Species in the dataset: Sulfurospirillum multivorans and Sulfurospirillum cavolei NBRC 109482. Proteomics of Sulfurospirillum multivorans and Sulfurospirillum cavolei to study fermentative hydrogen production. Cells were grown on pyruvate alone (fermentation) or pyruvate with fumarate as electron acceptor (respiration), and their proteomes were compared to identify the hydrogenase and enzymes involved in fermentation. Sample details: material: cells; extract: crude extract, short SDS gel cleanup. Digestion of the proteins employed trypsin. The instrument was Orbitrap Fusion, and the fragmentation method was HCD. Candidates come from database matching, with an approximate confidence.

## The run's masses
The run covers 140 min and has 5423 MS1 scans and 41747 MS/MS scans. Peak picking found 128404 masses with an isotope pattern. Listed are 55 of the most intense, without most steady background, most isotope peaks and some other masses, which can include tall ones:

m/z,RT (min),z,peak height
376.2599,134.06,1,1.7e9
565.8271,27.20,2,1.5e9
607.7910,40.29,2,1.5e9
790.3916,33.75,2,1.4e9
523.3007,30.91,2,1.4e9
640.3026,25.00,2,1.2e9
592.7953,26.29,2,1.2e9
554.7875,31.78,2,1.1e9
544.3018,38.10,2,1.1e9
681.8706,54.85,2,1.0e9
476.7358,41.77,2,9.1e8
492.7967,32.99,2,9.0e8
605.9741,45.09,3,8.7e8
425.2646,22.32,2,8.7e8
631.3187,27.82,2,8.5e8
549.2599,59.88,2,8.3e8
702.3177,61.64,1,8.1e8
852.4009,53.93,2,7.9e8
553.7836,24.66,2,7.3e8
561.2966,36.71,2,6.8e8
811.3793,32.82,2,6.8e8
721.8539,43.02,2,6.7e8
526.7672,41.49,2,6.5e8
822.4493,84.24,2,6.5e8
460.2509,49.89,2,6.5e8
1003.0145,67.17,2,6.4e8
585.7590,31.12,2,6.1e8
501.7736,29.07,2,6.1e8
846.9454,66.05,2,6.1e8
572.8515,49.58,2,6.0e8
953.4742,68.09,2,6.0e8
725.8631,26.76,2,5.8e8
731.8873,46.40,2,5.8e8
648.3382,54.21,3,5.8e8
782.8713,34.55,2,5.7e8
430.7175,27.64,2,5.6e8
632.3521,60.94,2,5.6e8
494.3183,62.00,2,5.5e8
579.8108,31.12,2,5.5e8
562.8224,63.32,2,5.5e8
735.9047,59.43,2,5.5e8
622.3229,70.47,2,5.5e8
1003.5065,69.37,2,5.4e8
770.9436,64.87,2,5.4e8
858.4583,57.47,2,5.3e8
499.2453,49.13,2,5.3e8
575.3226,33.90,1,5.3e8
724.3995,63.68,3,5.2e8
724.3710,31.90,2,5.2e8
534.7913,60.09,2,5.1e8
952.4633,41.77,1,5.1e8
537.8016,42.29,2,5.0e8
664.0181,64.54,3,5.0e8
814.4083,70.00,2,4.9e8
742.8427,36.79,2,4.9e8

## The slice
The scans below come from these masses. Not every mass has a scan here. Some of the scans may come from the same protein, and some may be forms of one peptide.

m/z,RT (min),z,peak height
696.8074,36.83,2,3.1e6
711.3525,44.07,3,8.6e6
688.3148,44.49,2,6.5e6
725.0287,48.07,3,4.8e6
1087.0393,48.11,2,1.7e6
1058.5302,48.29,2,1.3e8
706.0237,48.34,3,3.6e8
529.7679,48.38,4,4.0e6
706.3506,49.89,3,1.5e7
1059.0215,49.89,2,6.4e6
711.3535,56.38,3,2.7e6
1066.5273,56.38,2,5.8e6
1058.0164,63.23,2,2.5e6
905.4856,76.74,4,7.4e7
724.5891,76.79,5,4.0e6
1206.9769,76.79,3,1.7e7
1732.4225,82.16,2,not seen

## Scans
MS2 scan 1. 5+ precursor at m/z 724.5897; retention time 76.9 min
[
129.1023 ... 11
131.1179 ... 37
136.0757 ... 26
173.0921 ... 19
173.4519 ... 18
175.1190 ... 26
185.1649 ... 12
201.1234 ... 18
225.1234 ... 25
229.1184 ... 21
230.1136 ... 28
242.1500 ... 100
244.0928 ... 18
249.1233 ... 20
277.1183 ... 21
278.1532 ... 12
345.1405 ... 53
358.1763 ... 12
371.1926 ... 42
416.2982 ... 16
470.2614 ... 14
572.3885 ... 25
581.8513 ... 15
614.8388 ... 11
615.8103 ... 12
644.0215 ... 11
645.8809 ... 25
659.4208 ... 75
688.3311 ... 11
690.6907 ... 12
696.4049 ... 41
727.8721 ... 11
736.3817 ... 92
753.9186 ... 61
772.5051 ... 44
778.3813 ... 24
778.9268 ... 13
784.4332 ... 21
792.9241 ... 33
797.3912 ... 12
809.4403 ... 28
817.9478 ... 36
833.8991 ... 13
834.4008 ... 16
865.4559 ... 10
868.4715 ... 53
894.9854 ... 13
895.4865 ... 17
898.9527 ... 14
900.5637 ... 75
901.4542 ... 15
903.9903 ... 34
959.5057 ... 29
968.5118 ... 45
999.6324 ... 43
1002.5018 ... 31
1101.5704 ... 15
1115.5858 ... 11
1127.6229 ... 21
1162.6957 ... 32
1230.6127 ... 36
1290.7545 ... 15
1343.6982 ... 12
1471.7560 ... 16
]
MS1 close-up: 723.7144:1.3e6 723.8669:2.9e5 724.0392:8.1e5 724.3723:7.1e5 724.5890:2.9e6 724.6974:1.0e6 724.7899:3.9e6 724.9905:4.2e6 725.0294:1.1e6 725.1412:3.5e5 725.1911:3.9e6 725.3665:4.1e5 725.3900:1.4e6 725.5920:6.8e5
Assigned peaks:
y1	175.12
y3	416.30
y5	572.39
y6	659.42
y7	772.51
y8	900.56
y9	999.63
y10	1162.70
y10++	581.85
y12	1290.75
y12++	645.88
y13++	696.40
y14++	753.92
y15++	817.95
y16++	868.47
y17++	903.99
y18++	968.51
b2	242.15
b3	371.19
b4	470.26
b7	784.43
b10	1127.62
b11++	614.84
b14	1471.76
b14++	736.38
b15++	792.92
y15-NH3++	809.44
y17-H2O++	894.99
y18-H2O++	959.51
b2-NH3	225.12
b14-NH3++	727.87
int(TA)	173.09
int(VT)	201.12
int(EV)	229.12
int(TQ)	230.11
int(QD)	244.09
int(TQD)	345.14
Imm-Y	136.08
y17-H2O++ isotope	895.49
First choice: LQEVTGRPFVTAGDLVEATQDTGAYVQISGVLKR (confident, 99%)

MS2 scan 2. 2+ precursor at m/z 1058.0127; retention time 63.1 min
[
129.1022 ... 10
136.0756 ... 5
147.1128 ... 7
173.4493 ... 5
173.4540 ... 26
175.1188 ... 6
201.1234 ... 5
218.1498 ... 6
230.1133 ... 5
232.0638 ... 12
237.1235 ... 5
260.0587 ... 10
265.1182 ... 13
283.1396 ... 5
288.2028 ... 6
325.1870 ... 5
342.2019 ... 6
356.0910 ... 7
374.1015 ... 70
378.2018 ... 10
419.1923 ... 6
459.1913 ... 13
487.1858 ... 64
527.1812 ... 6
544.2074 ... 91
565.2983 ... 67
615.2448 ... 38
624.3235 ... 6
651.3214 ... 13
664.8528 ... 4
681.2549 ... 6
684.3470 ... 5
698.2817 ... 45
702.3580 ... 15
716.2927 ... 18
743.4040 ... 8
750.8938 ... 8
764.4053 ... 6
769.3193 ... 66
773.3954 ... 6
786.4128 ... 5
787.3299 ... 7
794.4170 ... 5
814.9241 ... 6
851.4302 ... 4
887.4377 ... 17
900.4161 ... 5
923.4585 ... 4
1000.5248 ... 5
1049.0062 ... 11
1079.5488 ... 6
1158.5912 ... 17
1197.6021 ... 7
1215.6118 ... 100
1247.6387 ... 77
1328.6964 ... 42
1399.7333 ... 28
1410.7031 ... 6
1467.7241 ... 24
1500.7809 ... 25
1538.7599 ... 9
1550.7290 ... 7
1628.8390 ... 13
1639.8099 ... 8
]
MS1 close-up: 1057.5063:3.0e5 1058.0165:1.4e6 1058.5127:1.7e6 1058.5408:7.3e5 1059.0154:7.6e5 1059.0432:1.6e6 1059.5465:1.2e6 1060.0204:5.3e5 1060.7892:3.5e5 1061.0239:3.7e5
Assigned peaks:
y1	147.11
y2	218.15
y5	565.30
y6	702.36
y7	773.40
y8	887.44
y9	1000.52
y11	1158.59
y12	1215.61
y13	1328.70
y13++	664.85
y14	1399.73
y15	1500.78
y15++	750.89
y16++	786.41
y17	1628.84
y17++	814.92
b3	374.10
b4	487.19
b5	544.21
b6	615.24
b7	716.29
b8	787.33
b9	900.42
b16	1550.73
y1-H2O	129.10
y2-NH3	201.12
y6-H2O	684.35
y12-H2O	1197.60
b3-H2O	356.09
b5-NH3	527.18
b7-H2O	698.28
b8-H2O	769.32
a4	459.19
p-H2O++	1049.01
int(GAT)	230.11
int(PSYA)	419.19
Imm-Y	136.08
First choice: EM[Oxidation]N[Ammonia-loss]LGATAIGTGINAHPSYAK (leaning, 70%)

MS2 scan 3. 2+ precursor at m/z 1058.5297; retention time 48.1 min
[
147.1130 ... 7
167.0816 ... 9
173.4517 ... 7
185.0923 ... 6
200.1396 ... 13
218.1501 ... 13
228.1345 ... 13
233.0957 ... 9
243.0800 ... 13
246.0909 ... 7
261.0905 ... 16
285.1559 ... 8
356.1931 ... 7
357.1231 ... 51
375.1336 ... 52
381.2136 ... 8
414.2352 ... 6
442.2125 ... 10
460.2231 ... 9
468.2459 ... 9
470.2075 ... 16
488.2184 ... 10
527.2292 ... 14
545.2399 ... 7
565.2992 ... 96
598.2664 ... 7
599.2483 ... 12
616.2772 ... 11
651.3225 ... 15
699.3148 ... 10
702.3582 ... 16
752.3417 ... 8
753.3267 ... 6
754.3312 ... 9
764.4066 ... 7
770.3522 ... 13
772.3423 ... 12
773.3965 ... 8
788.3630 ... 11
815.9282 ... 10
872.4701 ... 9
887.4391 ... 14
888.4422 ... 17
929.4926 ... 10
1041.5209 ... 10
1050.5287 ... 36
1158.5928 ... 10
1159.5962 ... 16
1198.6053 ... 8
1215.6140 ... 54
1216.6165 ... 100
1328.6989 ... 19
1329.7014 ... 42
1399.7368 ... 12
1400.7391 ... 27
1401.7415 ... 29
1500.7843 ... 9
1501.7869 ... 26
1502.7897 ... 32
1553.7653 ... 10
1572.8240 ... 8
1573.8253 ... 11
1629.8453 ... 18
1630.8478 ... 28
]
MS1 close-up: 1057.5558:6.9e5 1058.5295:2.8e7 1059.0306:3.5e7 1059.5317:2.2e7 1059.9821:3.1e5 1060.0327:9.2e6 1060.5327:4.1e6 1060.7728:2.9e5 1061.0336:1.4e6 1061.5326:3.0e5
Assigned peaks:
y1	147.11
y2	218.15
y3	381.21
y4	468.25
y5	565.30
y6	702.36
y7	773.40
y8	887.44
y11	1158.59
y12	1215.61
y13	1328.70
y14	1399.74
y15	1500.78
b2	261.09
b3	375.13
b4	488.22
b5	545.24
b6	616.28
b8	788.36
y2-H2O	200.14
b2-H2O	243.08
b3-H2O	357.12
b4-H2O	470.21
b5-H2O	527.23
b6-H2O	598.27
b6-NH3	599.25
b7-H2O	699.31
b8-H2O	770.35
a2	233.10
a4	460.22
int(PS-H2O)	167.08
int(PS)	185.09
int(NL)	228.13
int(MN)	246.09
int(NLG)	285.16
int(NLGA)	356.19
First choice: EMNLGATAIGTGINAHPSYAK (confident, 99%)

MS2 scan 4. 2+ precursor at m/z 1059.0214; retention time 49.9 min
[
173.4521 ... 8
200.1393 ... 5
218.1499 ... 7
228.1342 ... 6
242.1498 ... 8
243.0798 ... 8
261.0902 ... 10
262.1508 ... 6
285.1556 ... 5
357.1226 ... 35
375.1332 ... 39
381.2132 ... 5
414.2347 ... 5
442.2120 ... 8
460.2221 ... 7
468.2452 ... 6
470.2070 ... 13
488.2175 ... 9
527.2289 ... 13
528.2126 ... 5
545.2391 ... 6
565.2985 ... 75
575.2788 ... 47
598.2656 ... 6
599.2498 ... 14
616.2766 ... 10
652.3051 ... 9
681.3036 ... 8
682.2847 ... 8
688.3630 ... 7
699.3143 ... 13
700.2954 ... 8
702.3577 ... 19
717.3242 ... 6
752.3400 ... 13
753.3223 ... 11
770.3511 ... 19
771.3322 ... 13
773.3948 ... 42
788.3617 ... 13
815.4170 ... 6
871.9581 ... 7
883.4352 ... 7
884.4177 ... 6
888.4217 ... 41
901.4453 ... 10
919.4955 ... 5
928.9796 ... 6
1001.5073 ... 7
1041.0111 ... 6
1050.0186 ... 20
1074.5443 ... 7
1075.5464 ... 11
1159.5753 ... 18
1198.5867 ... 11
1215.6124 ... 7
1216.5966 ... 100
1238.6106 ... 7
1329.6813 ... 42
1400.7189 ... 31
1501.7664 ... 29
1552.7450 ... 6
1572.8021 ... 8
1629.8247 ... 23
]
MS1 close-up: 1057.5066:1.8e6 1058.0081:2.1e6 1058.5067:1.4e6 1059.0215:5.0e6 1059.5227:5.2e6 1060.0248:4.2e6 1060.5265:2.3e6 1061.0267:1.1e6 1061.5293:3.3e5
Compared with scan 3, the neutral mass is about 0.98 Da heavier. Recurring here: scan 3's b6, b8, y2, y3, y4, y5, y6 and y7. Moved by the same mass: scan 3's y8 to 888.42, y11 to 1159.58, y12 to 1216.60, y13 to 1329.68, y14 to 1400.72.
Assigned peaks:
y2	218.15
y3	381.21
y4	468.25
y5	565.30
y6	702.36
y7	773.39
y8	888.42
y9	1001.51
y11	1159.58
y12	1216.60
y13	1329.68
y14	1400.72
y15	1501.77
y16	1572.80
y17	1629.82
y17++	815.42
y18++	871.96
y19++	928.98
b2	261.09
b3	375.13
b4	488.22
b5	545.24
b6	616.28
b7	717.32
b8	788.36
b9	901.45
b16	1552.75
y2-H2O	200.14
y12-H2O	1198.59
b2-H2O	243.08
b3-H2O	357.12
b4-H2O	470.21
b5-H2O	527.23
b5-NH3	528.21
b6-H2O	598.27
b6-NH3	599.25
b7-H2O	699.31
b7-NH3	700.30
b8-H2O	770.35
b8-NH3	771.33
b9-H2O	883.44
b9-NH3	884.42
a4	460.22
p-H2O++	1050.02
int(NL)	228.13
int(LGA)	242.15
int(NLG)	285.16
First choice: EMNLGATAIGTGIN[Deamidated]AHPSYAK (confident, 99%)

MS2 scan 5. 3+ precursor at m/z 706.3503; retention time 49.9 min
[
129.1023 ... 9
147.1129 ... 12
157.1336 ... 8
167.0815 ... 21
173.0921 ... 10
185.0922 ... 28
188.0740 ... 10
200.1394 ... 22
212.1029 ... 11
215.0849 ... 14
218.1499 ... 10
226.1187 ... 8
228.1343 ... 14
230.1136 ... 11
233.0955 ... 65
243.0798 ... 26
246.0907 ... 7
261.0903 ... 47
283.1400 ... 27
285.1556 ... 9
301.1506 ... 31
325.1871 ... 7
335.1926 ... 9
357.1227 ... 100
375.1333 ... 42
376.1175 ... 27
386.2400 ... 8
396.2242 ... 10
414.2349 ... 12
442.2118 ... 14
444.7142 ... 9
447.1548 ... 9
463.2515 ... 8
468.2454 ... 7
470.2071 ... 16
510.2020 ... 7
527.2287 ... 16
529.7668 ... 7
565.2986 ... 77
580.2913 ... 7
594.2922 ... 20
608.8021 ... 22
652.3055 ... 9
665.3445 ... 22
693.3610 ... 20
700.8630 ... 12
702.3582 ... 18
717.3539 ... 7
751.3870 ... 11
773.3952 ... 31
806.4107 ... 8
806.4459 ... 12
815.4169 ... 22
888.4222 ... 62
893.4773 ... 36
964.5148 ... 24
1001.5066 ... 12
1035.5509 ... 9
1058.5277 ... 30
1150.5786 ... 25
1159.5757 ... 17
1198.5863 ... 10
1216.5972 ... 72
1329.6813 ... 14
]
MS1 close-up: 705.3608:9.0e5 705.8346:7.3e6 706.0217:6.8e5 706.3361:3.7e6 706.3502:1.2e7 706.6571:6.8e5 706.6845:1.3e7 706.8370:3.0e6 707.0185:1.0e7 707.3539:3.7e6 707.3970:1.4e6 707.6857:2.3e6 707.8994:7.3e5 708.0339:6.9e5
The same neutral mass as scan 4, in a different charge state and at about the same time. Recurring here: scan 4's y6, y7, y8, y9, y11, y12, y13 and y17++.
Assigned peaks:
y1	147.11
y2	218.15
y4	468.25
y5	565.30
y6	702.36
y7	773.40
y8	888.42
y8++	444.71
y9	1001.51
y10	1058.53
y10++	529.77
y11	1159.58
y11++	580.29
y12	1216.60
y12++	608.80
y13	1329.68
y13++	665.34
y14++	700.86
y15++	751.39
y17++	815.42
b2	261.09
b3	375.13
y1-H2O	129.10
y2-H2O	200.14
y12-H2O	1198.59
y17-H2O++	806.41
b2-H2O	243.08
b3-H2O	357.12
b4-H2O	470.21
b5-H2O	527.23
a2	233.10
int(PS-H2O)	167.08
int(AT)	173.09
int(PS)	185.09
int(GAT-H2O)	212.10
int(NL)	228.13
int(GAT)	230.11
int(MN)	246.09
int(NLG)	285.16
int(GATA)	301.15
First choice: EMNLGATAIGTGIN[Deamidated]AHPSYAK (confident, 99%)

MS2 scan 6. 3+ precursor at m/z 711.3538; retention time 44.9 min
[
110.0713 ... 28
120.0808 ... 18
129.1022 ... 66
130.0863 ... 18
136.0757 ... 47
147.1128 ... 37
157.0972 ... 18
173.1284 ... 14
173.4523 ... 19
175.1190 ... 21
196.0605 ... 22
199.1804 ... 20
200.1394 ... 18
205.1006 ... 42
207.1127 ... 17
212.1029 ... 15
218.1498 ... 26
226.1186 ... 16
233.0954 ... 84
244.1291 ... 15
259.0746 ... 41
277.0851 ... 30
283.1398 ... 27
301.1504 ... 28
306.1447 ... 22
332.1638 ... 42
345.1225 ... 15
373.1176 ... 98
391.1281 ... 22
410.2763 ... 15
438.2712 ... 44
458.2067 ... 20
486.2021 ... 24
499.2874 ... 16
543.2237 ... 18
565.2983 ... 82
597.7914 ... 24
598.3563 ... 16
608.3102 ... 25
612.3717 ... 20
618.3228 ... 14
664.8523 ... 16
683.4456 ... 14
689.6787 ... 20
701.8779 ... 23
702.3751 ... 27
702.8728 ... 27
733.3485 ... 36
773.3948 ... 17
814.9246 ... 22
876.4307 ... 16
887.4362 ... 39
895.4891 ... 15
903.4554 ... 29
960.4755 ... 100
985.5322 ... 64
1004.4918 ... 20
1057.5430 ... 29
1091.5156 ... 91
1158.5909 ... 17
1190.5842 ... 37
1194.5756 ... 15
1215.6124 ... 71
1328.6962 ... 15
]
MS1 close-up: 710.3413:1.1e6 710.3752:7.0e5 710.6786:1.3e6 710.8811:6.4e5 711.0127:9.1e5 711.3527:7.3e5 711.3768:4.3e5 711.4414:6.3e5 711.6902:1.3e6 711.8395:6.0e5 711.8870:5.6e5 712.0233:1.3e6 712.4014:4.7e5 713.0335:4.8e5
Compared with scan 3, the neutral mass is about 15.99 Da heavier. Recurring here: scan 3's y1, y2, y5, y7, y8, y11, y12 and y13. Moved by the same mass: that scan's b2 to 277.09, b3 to 391.13.
Assigned peaks:
y1	147.11
y2	218.15
y5	565.30
y7	773.39
y8	887.44
y10	1057.54
y11	1158.59
y12	1215.61
y12++	608.31
y13	1328.70
y13++	664.85
y17++	814.92
b2	277.09
b3	391.13
b18++	876.43
y1-H2O	129.10
y1-NH3	130.09
y2-H2O	200.14
b2-H2O	259.07
b3-H2O	373.12
b4-H2O	486.20
b5-H2O	543.22
int(ATA-H2O)	226.12
int(ATA)	244.13
int(GATA)	301.15
Imm-H	110.07
Imm-Y	136.08
First choice: EM[Oxidation]NLGATAIGTGINAHPSYAK (confident, 99%)

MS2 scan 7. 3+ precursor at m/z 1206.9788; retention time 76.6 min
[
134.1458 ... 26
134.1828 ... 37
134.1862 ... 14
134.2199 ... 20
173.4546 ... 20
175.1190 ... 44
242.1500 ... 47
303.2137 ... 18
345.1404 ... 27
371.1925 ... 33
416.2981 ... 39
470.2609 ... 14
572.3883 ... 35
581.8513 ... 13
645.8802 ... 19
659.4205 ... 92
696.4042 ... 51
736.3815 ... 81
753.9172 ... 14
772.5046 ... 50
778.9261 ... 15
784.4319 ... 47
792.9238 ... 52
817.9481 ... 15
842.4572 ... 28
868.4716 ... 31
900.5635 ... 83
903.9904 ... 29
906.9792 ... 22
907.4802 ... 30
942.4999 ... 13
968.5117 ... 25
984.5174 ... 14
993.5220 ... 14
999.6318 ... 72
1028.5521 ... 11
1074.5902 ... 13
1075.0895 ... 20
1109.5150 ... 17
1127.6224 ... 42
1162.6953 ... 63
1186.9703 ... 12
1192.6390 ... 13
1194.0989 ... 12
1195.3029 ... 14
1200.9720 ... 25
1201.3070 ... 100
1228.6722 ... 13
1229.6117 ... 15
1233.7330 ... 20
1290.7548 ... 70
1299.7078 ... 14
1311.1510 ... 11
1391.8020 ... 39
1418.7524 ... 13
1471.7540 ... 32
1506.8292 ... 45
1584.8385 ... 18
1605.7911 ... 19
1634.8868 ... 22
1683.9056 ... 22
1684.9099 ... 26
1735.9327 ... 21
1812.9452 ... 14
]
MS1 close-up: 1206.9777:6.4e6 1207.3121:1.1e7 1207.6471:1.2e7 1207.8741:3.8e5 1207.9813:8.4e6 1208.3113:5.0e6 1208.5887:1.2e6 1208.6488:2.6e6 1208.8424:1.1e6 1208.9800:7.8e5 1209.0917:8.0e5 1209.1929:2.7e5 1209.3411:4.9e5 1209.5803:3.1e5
The same neutral mass as scan 1, at another charge and at about the same time. Recurring here: scan 1's y12, y12++, y13++, y14++, y15++, y16++, y17++ and y18++.
Assigned peaks:
y1	175.12
y2	303.21
y3	416.30
y5	572.39
y6	659.42
y7	772.50
y8	900.56
y9	999.63
y10	1162.70
y10++	581.85
y11	1233.73
y12	1290.75
y12++	645.88
y13	1391.80
y13++	696.40
y14	1506.83
y14++	753.92
y15	1634.89
y15++	817.95
y16	1735.93
y16++	868.47
y17++	903.99
y18++	968.51
y20++	1074.59
b2	242.15
b3	371.19
b4	470.26
b7	784.43
b9	1028.55
b10	1127.62
b11	1228.67
b12	1299.71
b14	1471.75
b14++	736.38
b15	1584.84
b15++	792.92
b16	1683.91
b16++	842.46
b17	1812.95
b17++	906.98
b18++	942.50
b19-NH3++	984.52
p-H2O+++	1200.97
p-NH3+++	1201.31
int(TQD)	345.14
b17++ isotope	907.48
y20++ isotope	1075.09
b16 isotope	1684.91
First choice: LQEVTGRPFVTAGDLVEATQDTGAYVQISGVLKR (confident, 99%)

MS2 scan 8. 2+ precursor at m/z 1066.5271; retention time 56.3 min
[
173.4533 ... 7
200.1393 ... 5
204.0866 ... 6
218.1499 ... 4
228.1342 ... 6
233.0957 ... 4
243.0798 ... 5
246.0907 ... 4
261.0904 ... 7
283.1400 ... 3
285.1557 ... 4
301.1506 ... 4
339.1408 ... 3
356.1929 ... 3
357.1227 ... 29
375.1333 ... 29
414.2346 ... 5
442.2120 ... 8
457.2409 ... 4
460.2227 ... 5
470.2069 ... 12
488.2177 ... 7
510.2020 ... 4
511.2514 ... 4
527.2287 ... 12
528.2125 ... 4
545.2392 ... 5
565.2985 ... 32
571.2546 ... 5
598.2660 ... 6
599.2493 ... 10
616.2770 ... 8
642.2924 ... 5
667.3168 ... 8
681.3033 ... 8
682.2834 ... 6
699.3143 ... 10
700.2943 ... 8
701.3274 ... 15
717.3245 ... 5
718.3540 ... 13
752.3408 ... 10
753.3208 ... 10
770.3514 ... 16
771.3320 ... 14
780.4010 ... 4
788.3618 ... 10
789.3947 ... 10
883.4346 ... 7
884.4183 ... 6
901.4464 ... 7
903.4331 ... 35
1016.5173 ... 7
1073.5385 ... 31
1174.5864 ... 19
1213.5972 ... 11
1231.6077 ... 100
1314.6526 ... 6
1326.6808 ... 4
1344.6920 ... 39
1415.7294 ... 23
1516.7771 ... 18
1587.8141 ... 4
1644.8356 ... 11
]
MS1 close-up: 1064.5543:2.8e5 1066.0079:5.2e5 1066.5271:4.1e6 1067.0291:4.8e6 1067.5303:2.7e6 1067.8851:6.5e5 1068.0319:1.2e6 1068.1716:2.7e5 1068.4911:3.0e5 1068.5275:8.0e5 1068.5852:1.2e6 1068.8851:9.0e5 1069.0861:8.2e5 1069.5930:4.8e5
Against scan 3, the neutral mass is about 15.99 Da heavier. Recurring here: scan 3's b2, b3, b4, b5, b6, b8, y2 and y5. Shifted by that mass: scan 3's y6 to 718.35, y7 to 789.39, y8 to 903.43, y11 to 1174.59, y12 to 1231.61.
Assigned peaks:
y2	218.15
y5	565.30
y6	718.35
y7	789.39
y8	903.43
y9	1016.52
y10	1073.54
y11	1174.59
y12	1231.61
y13	1344.69
y14	1415.73
y15	1516.78
y16	1587.81
y17	1644.84
b2	261.09
b3	375.13
b4	488.22
b5	545.24
b6	616.28
b7	717.32
b8	788.36
b9	901.45
y2-H2O	200.14
y6-NH3	701.33
y12-H2O	1213.60
y13-H2O	1326.68
b2-H2O	243.08
b3-H2O	357.12
b4-H2O	470.21
b5-H2O	527.23
b5-NH3	528.21
b6-H2O	598.27
b6-NH3	599.25
b7-H2O	699.31
b7-NH3	700.29
b8-H2O	770.35
b8-NH3	771.33
b9-H2O	883.43
b9-NH3	884.42
a2	233.10
a4	460.22
int(NL)	228.13
int(MN)	246.09
int(NLG)	285.16
int(GATA)	301.15
int(NAH[Oxidation])	339.14
int(NLGA)	356.19
First choice: EMNLGATAIGTGINAH[Oxidation]PSYAK (fairly confident, 90%)

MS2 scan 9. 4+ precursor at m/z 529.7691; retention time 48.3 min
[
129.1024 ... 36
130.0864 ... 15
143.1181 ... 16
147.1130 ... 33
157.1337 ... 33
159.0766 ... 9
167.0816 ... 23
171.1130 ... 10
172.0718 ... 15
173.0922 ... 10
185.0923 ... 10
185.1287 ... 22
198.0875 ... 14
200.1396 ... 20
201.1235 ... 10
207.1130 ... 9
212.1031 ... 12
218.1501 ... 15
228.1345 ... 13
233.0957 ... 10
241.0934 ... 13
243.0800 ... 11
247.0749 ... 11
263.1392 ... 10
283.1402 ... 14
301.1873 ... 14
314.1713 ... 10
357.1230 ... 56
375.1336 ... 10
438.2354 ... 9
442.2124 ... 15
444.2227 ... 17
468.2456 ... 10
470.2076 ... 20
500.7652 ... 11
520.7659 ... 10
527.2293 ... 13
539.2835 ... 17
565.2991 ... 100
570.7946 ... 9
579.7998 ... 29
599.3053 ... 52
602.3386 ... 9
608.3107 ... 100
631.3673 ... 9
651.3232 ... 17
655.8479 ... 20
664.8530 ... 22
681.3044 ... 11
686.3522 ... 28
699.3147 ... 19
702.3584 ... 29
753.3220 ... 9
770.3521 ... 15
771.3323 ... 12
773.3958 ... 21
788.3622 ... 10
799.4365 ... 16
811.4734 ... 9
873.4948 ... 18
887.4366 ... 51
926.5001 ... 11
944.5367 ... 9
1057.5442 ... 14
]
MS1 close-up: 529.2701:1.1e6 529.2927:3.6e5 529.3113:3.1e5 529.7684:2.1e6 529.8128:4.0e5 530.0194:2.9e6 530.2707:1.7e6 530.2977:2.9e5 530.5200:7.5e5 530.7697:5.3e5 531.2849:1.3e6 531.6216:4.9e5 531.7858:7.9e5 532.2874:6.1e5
Same neutral mass as scan 3, at another charge and at about the same time. Recurring here: scan 3's b8, y1, y2, y4, y5, y6, y7 and y8.
Assigned peaks:
y1	147.11
y2	218.15
y4	468.25
y5	565.30
y6	702.36
y7	773.40
y8	887.44
y8++	444.22
y9++	500.77
y10	1057.54
y11++	579.80
y12++	608.31
y13++	664.85
b3	375.13
b8	788.36
y1-H2O	129.10
y1-NH3	130.09
y2-H2O	200.14
y2-NH3	201.12
y10-NH3++	520.77
y11-H2O++	570.79
y12-H2O++	599.31
y13-H2O++	655.85
b2-H2O	243.08
b3-H2O	357.12
b4-H2O	470.21
b5-H2O	527.23
b7-H2O	699.31
b8-H2O	770.35
b8-NH3	771.33
a2	233.10
int(LG-CO)	143.12
int(AI-CO)	157.13
int(GT)	159.08
int(PS-H2O)	167.08
int(LG)	171.11
int(AT)	173.09
int(PS)	185.09
int(AI)	185.13
int(NL)	228.13
First choice: EMNLGATAIGTGINAHPSYAK (confident, 99%)

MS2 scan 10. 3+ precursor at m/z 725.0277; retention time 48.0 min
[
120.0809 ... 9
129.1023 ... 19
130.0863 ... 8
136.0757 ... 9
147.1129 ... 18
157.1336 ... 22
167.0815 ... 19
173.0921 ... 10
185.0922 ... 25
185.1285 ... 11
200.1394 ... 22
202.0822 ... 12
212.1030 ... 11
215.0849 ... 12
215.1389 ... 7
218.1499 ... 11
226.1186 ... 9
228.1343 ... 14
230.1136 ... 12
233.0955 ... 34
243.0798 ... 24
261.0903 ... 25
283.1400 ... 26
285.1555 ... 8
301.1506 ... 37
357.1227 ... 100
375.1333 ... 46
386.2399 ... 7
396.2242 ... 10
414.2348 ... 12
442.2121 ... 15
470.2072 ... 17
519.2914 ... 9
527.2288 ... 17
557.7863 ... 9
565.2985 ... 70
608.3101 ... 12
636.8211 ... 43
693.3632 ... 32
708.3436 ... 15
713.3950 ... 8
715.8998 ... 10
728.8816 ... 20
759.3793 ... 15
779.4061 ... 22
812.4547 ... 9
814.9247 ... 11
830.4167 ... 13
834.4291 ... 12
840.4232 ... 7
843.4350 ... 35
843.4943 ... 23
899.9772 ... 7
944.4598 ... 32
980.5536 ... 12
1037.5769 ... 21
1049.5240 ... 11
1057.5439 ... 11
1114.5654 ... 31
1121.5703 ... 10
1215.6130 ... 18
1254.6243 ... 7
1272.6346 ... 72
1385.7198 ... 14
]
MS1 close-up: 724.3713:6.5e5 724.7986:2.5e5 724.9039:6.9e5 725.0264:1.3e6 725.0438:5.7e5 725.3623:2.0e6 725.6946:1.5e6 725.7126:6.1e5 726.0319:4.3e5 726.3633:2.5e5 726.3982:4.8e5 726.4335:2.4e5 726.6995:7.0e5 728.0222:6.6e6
Compared with scan 9, the neutral mass is about 57.01 Da heavier. Recurring here: scan 9's b3, y1, y2 and y5. Shifted by that mass, divided by the ion's charge: that scan's y6 to 759.38, y7 to 830.42, y8 to 944.46, y10 to 1114.57, y11++ to 608.31.
Assigned peaks:
y1	147.11
y2	218.15
y5	565.30
y6	759.38
y7	830.42
y8	944.46
y9	1057.54
y10	1114.57
y10++	557.79
y11	1215.61
y11++	608.31
y12	1272.63
y12++	636.82
y13	1385.72
y13++	693.36
y14++	728.88
y15++	779.41
y16++	814.92
y17++	843.44
y18++	899.98
b2	261.09
b3	375.13
y1-H2O	129.10
y1-NH3	130.09
y2-H2O	200.14
y12-H2O	1254.62
y17-H2O++	834.43
b2-H2O	243.08
b3-H2O	357.12
b4-H2O	470.21
b5-H2O	527.23
a2	233.10
int(AI-CO)	157.13
int(PS-H2O)	167.08
int(AT)	173.09
int(PS)	185.09
int(AI)	185.13
int(GAT-H2O)	212.10
int(NL)	228.13
int(GAT)	230.11
int(NLG)	285.16
int(GATA)	301.15
Imm-Y	136.08
First choice: EMNLGATAIGTGINAH[Carbamidomethyl]PSYAK (fairly confident, 90%)

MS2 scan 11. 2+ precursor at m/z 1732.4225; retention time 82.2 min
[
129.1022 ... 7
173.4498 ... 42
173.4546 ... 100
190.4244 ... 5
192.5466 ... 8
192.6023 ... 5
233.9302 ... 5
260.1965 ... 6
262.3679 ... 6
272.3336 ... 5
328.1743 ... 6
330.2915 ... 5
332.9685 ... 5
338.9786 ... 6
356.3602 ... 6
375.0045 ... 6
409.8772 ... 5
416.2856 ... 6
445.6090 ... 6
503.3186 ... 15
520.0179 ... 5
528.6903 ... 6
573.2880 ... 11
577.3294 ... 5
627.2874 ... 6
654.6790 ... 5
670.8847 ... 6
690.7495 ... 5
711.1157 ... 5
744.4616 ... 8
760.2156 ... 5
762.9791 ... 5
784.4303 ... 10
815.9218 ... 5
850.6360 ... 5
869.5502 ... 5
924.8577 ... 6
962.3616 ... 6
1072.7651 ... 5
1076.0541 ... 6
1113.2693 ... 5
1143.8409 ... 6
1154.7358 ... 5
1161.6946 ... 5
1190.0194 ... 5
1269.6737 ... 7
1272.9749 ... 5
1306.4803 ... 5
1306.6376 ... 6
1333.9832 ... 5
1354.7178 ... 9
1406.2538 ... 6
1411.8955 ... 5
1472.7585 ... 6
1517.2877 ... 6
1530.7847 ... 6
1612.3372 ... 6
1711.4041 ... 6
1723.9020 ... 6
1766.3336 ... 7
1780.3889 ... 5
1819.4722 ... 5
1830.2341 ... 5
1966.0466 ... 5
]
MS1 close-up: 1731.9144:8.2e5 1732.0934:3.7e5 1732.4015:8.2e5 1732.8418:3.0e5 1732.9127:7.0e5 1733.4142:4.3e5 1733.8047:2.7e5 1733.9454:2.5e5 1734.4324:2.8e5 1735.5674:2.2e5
Assigned peaks:
y2	260.20
y4	416.29
y5	503.32
y7	744.46
b7	784.43
y1-H2O	129.10
First choice: LQEVTGRPFVTAGDLVEATQDTGAYVQISGVLK selected as M+1 (tentative, 60%)

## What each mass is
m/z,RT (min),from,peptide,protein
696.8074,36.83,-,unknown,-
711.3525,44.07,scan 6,EM[Oxidation]NLGATAIGTGINAHPSYAK,aspA2
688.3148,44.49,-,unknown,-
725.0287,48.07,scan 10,EMNLGATAIGTGINAH[Carbamidomethyl]PSYAK,aspA2
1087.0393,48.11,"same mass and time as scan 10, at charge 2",EMNLGATAIGTGINAH[Carbamidomethyl]PSYAK,aspA2
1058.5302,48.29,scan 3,EMNLGATAIGTGINAHPSYAK,aspA2
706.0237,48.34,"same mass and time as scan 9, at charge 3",EMNLGATAIGTGINAHPSYAK,aspA2
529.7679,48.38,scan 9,EMNLGATAIGTGINAHPSYAK,aspA2
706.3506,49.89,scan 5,EMNLGATAIGTGIN[Deamidated]AHPSYAK,aspA2
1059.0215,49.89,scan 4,EMNLGATAIGTGIN[Deamidated]AHPSYAK,aspA2
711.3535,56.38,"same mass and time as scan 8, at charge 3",EMNLGATAIGTGINAH[Oxidation]PSYAK,aspA2
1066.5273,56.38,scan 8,EMNLGATAIGTGINAH[Oxidation]PSYAK,aspA2
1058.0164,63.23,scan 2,EM[Oxidation]N[Ammonia-loss]LGATAIGTGINAHPSYAK (uncertain),"aspA2, if the peptide is right"
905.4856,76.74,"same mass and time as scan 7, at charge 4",LQEVTGRPFVTAGDLVEATQDTGAYVQISGVLKR,aspA2
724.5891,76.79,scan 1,LQEVTGRPFVTAGDLVEATQDTGAYVQISGVLKR,aspA2
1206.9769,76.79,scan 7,LQEVTGRPFVTAGDLVEATQDTGAYVQISGVLKR,aspA2
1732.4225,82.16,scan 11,LQEVTGRPFVTAGDLVEATQDTGAYVQISGVLK selected as M+1 (uncertain),"aspA2, if the peptide is right"

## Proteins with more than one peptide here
- Scans 1, 3, 4, 5, 6, 7, 8, 9 and 10: 2 peptides of Aspartate ammonia-lyase (aspA2, A0AA86E0R0). These scans cover residues 224-244 and 250-283 of its 468 residues. Scans 2 and 11 may belong here too.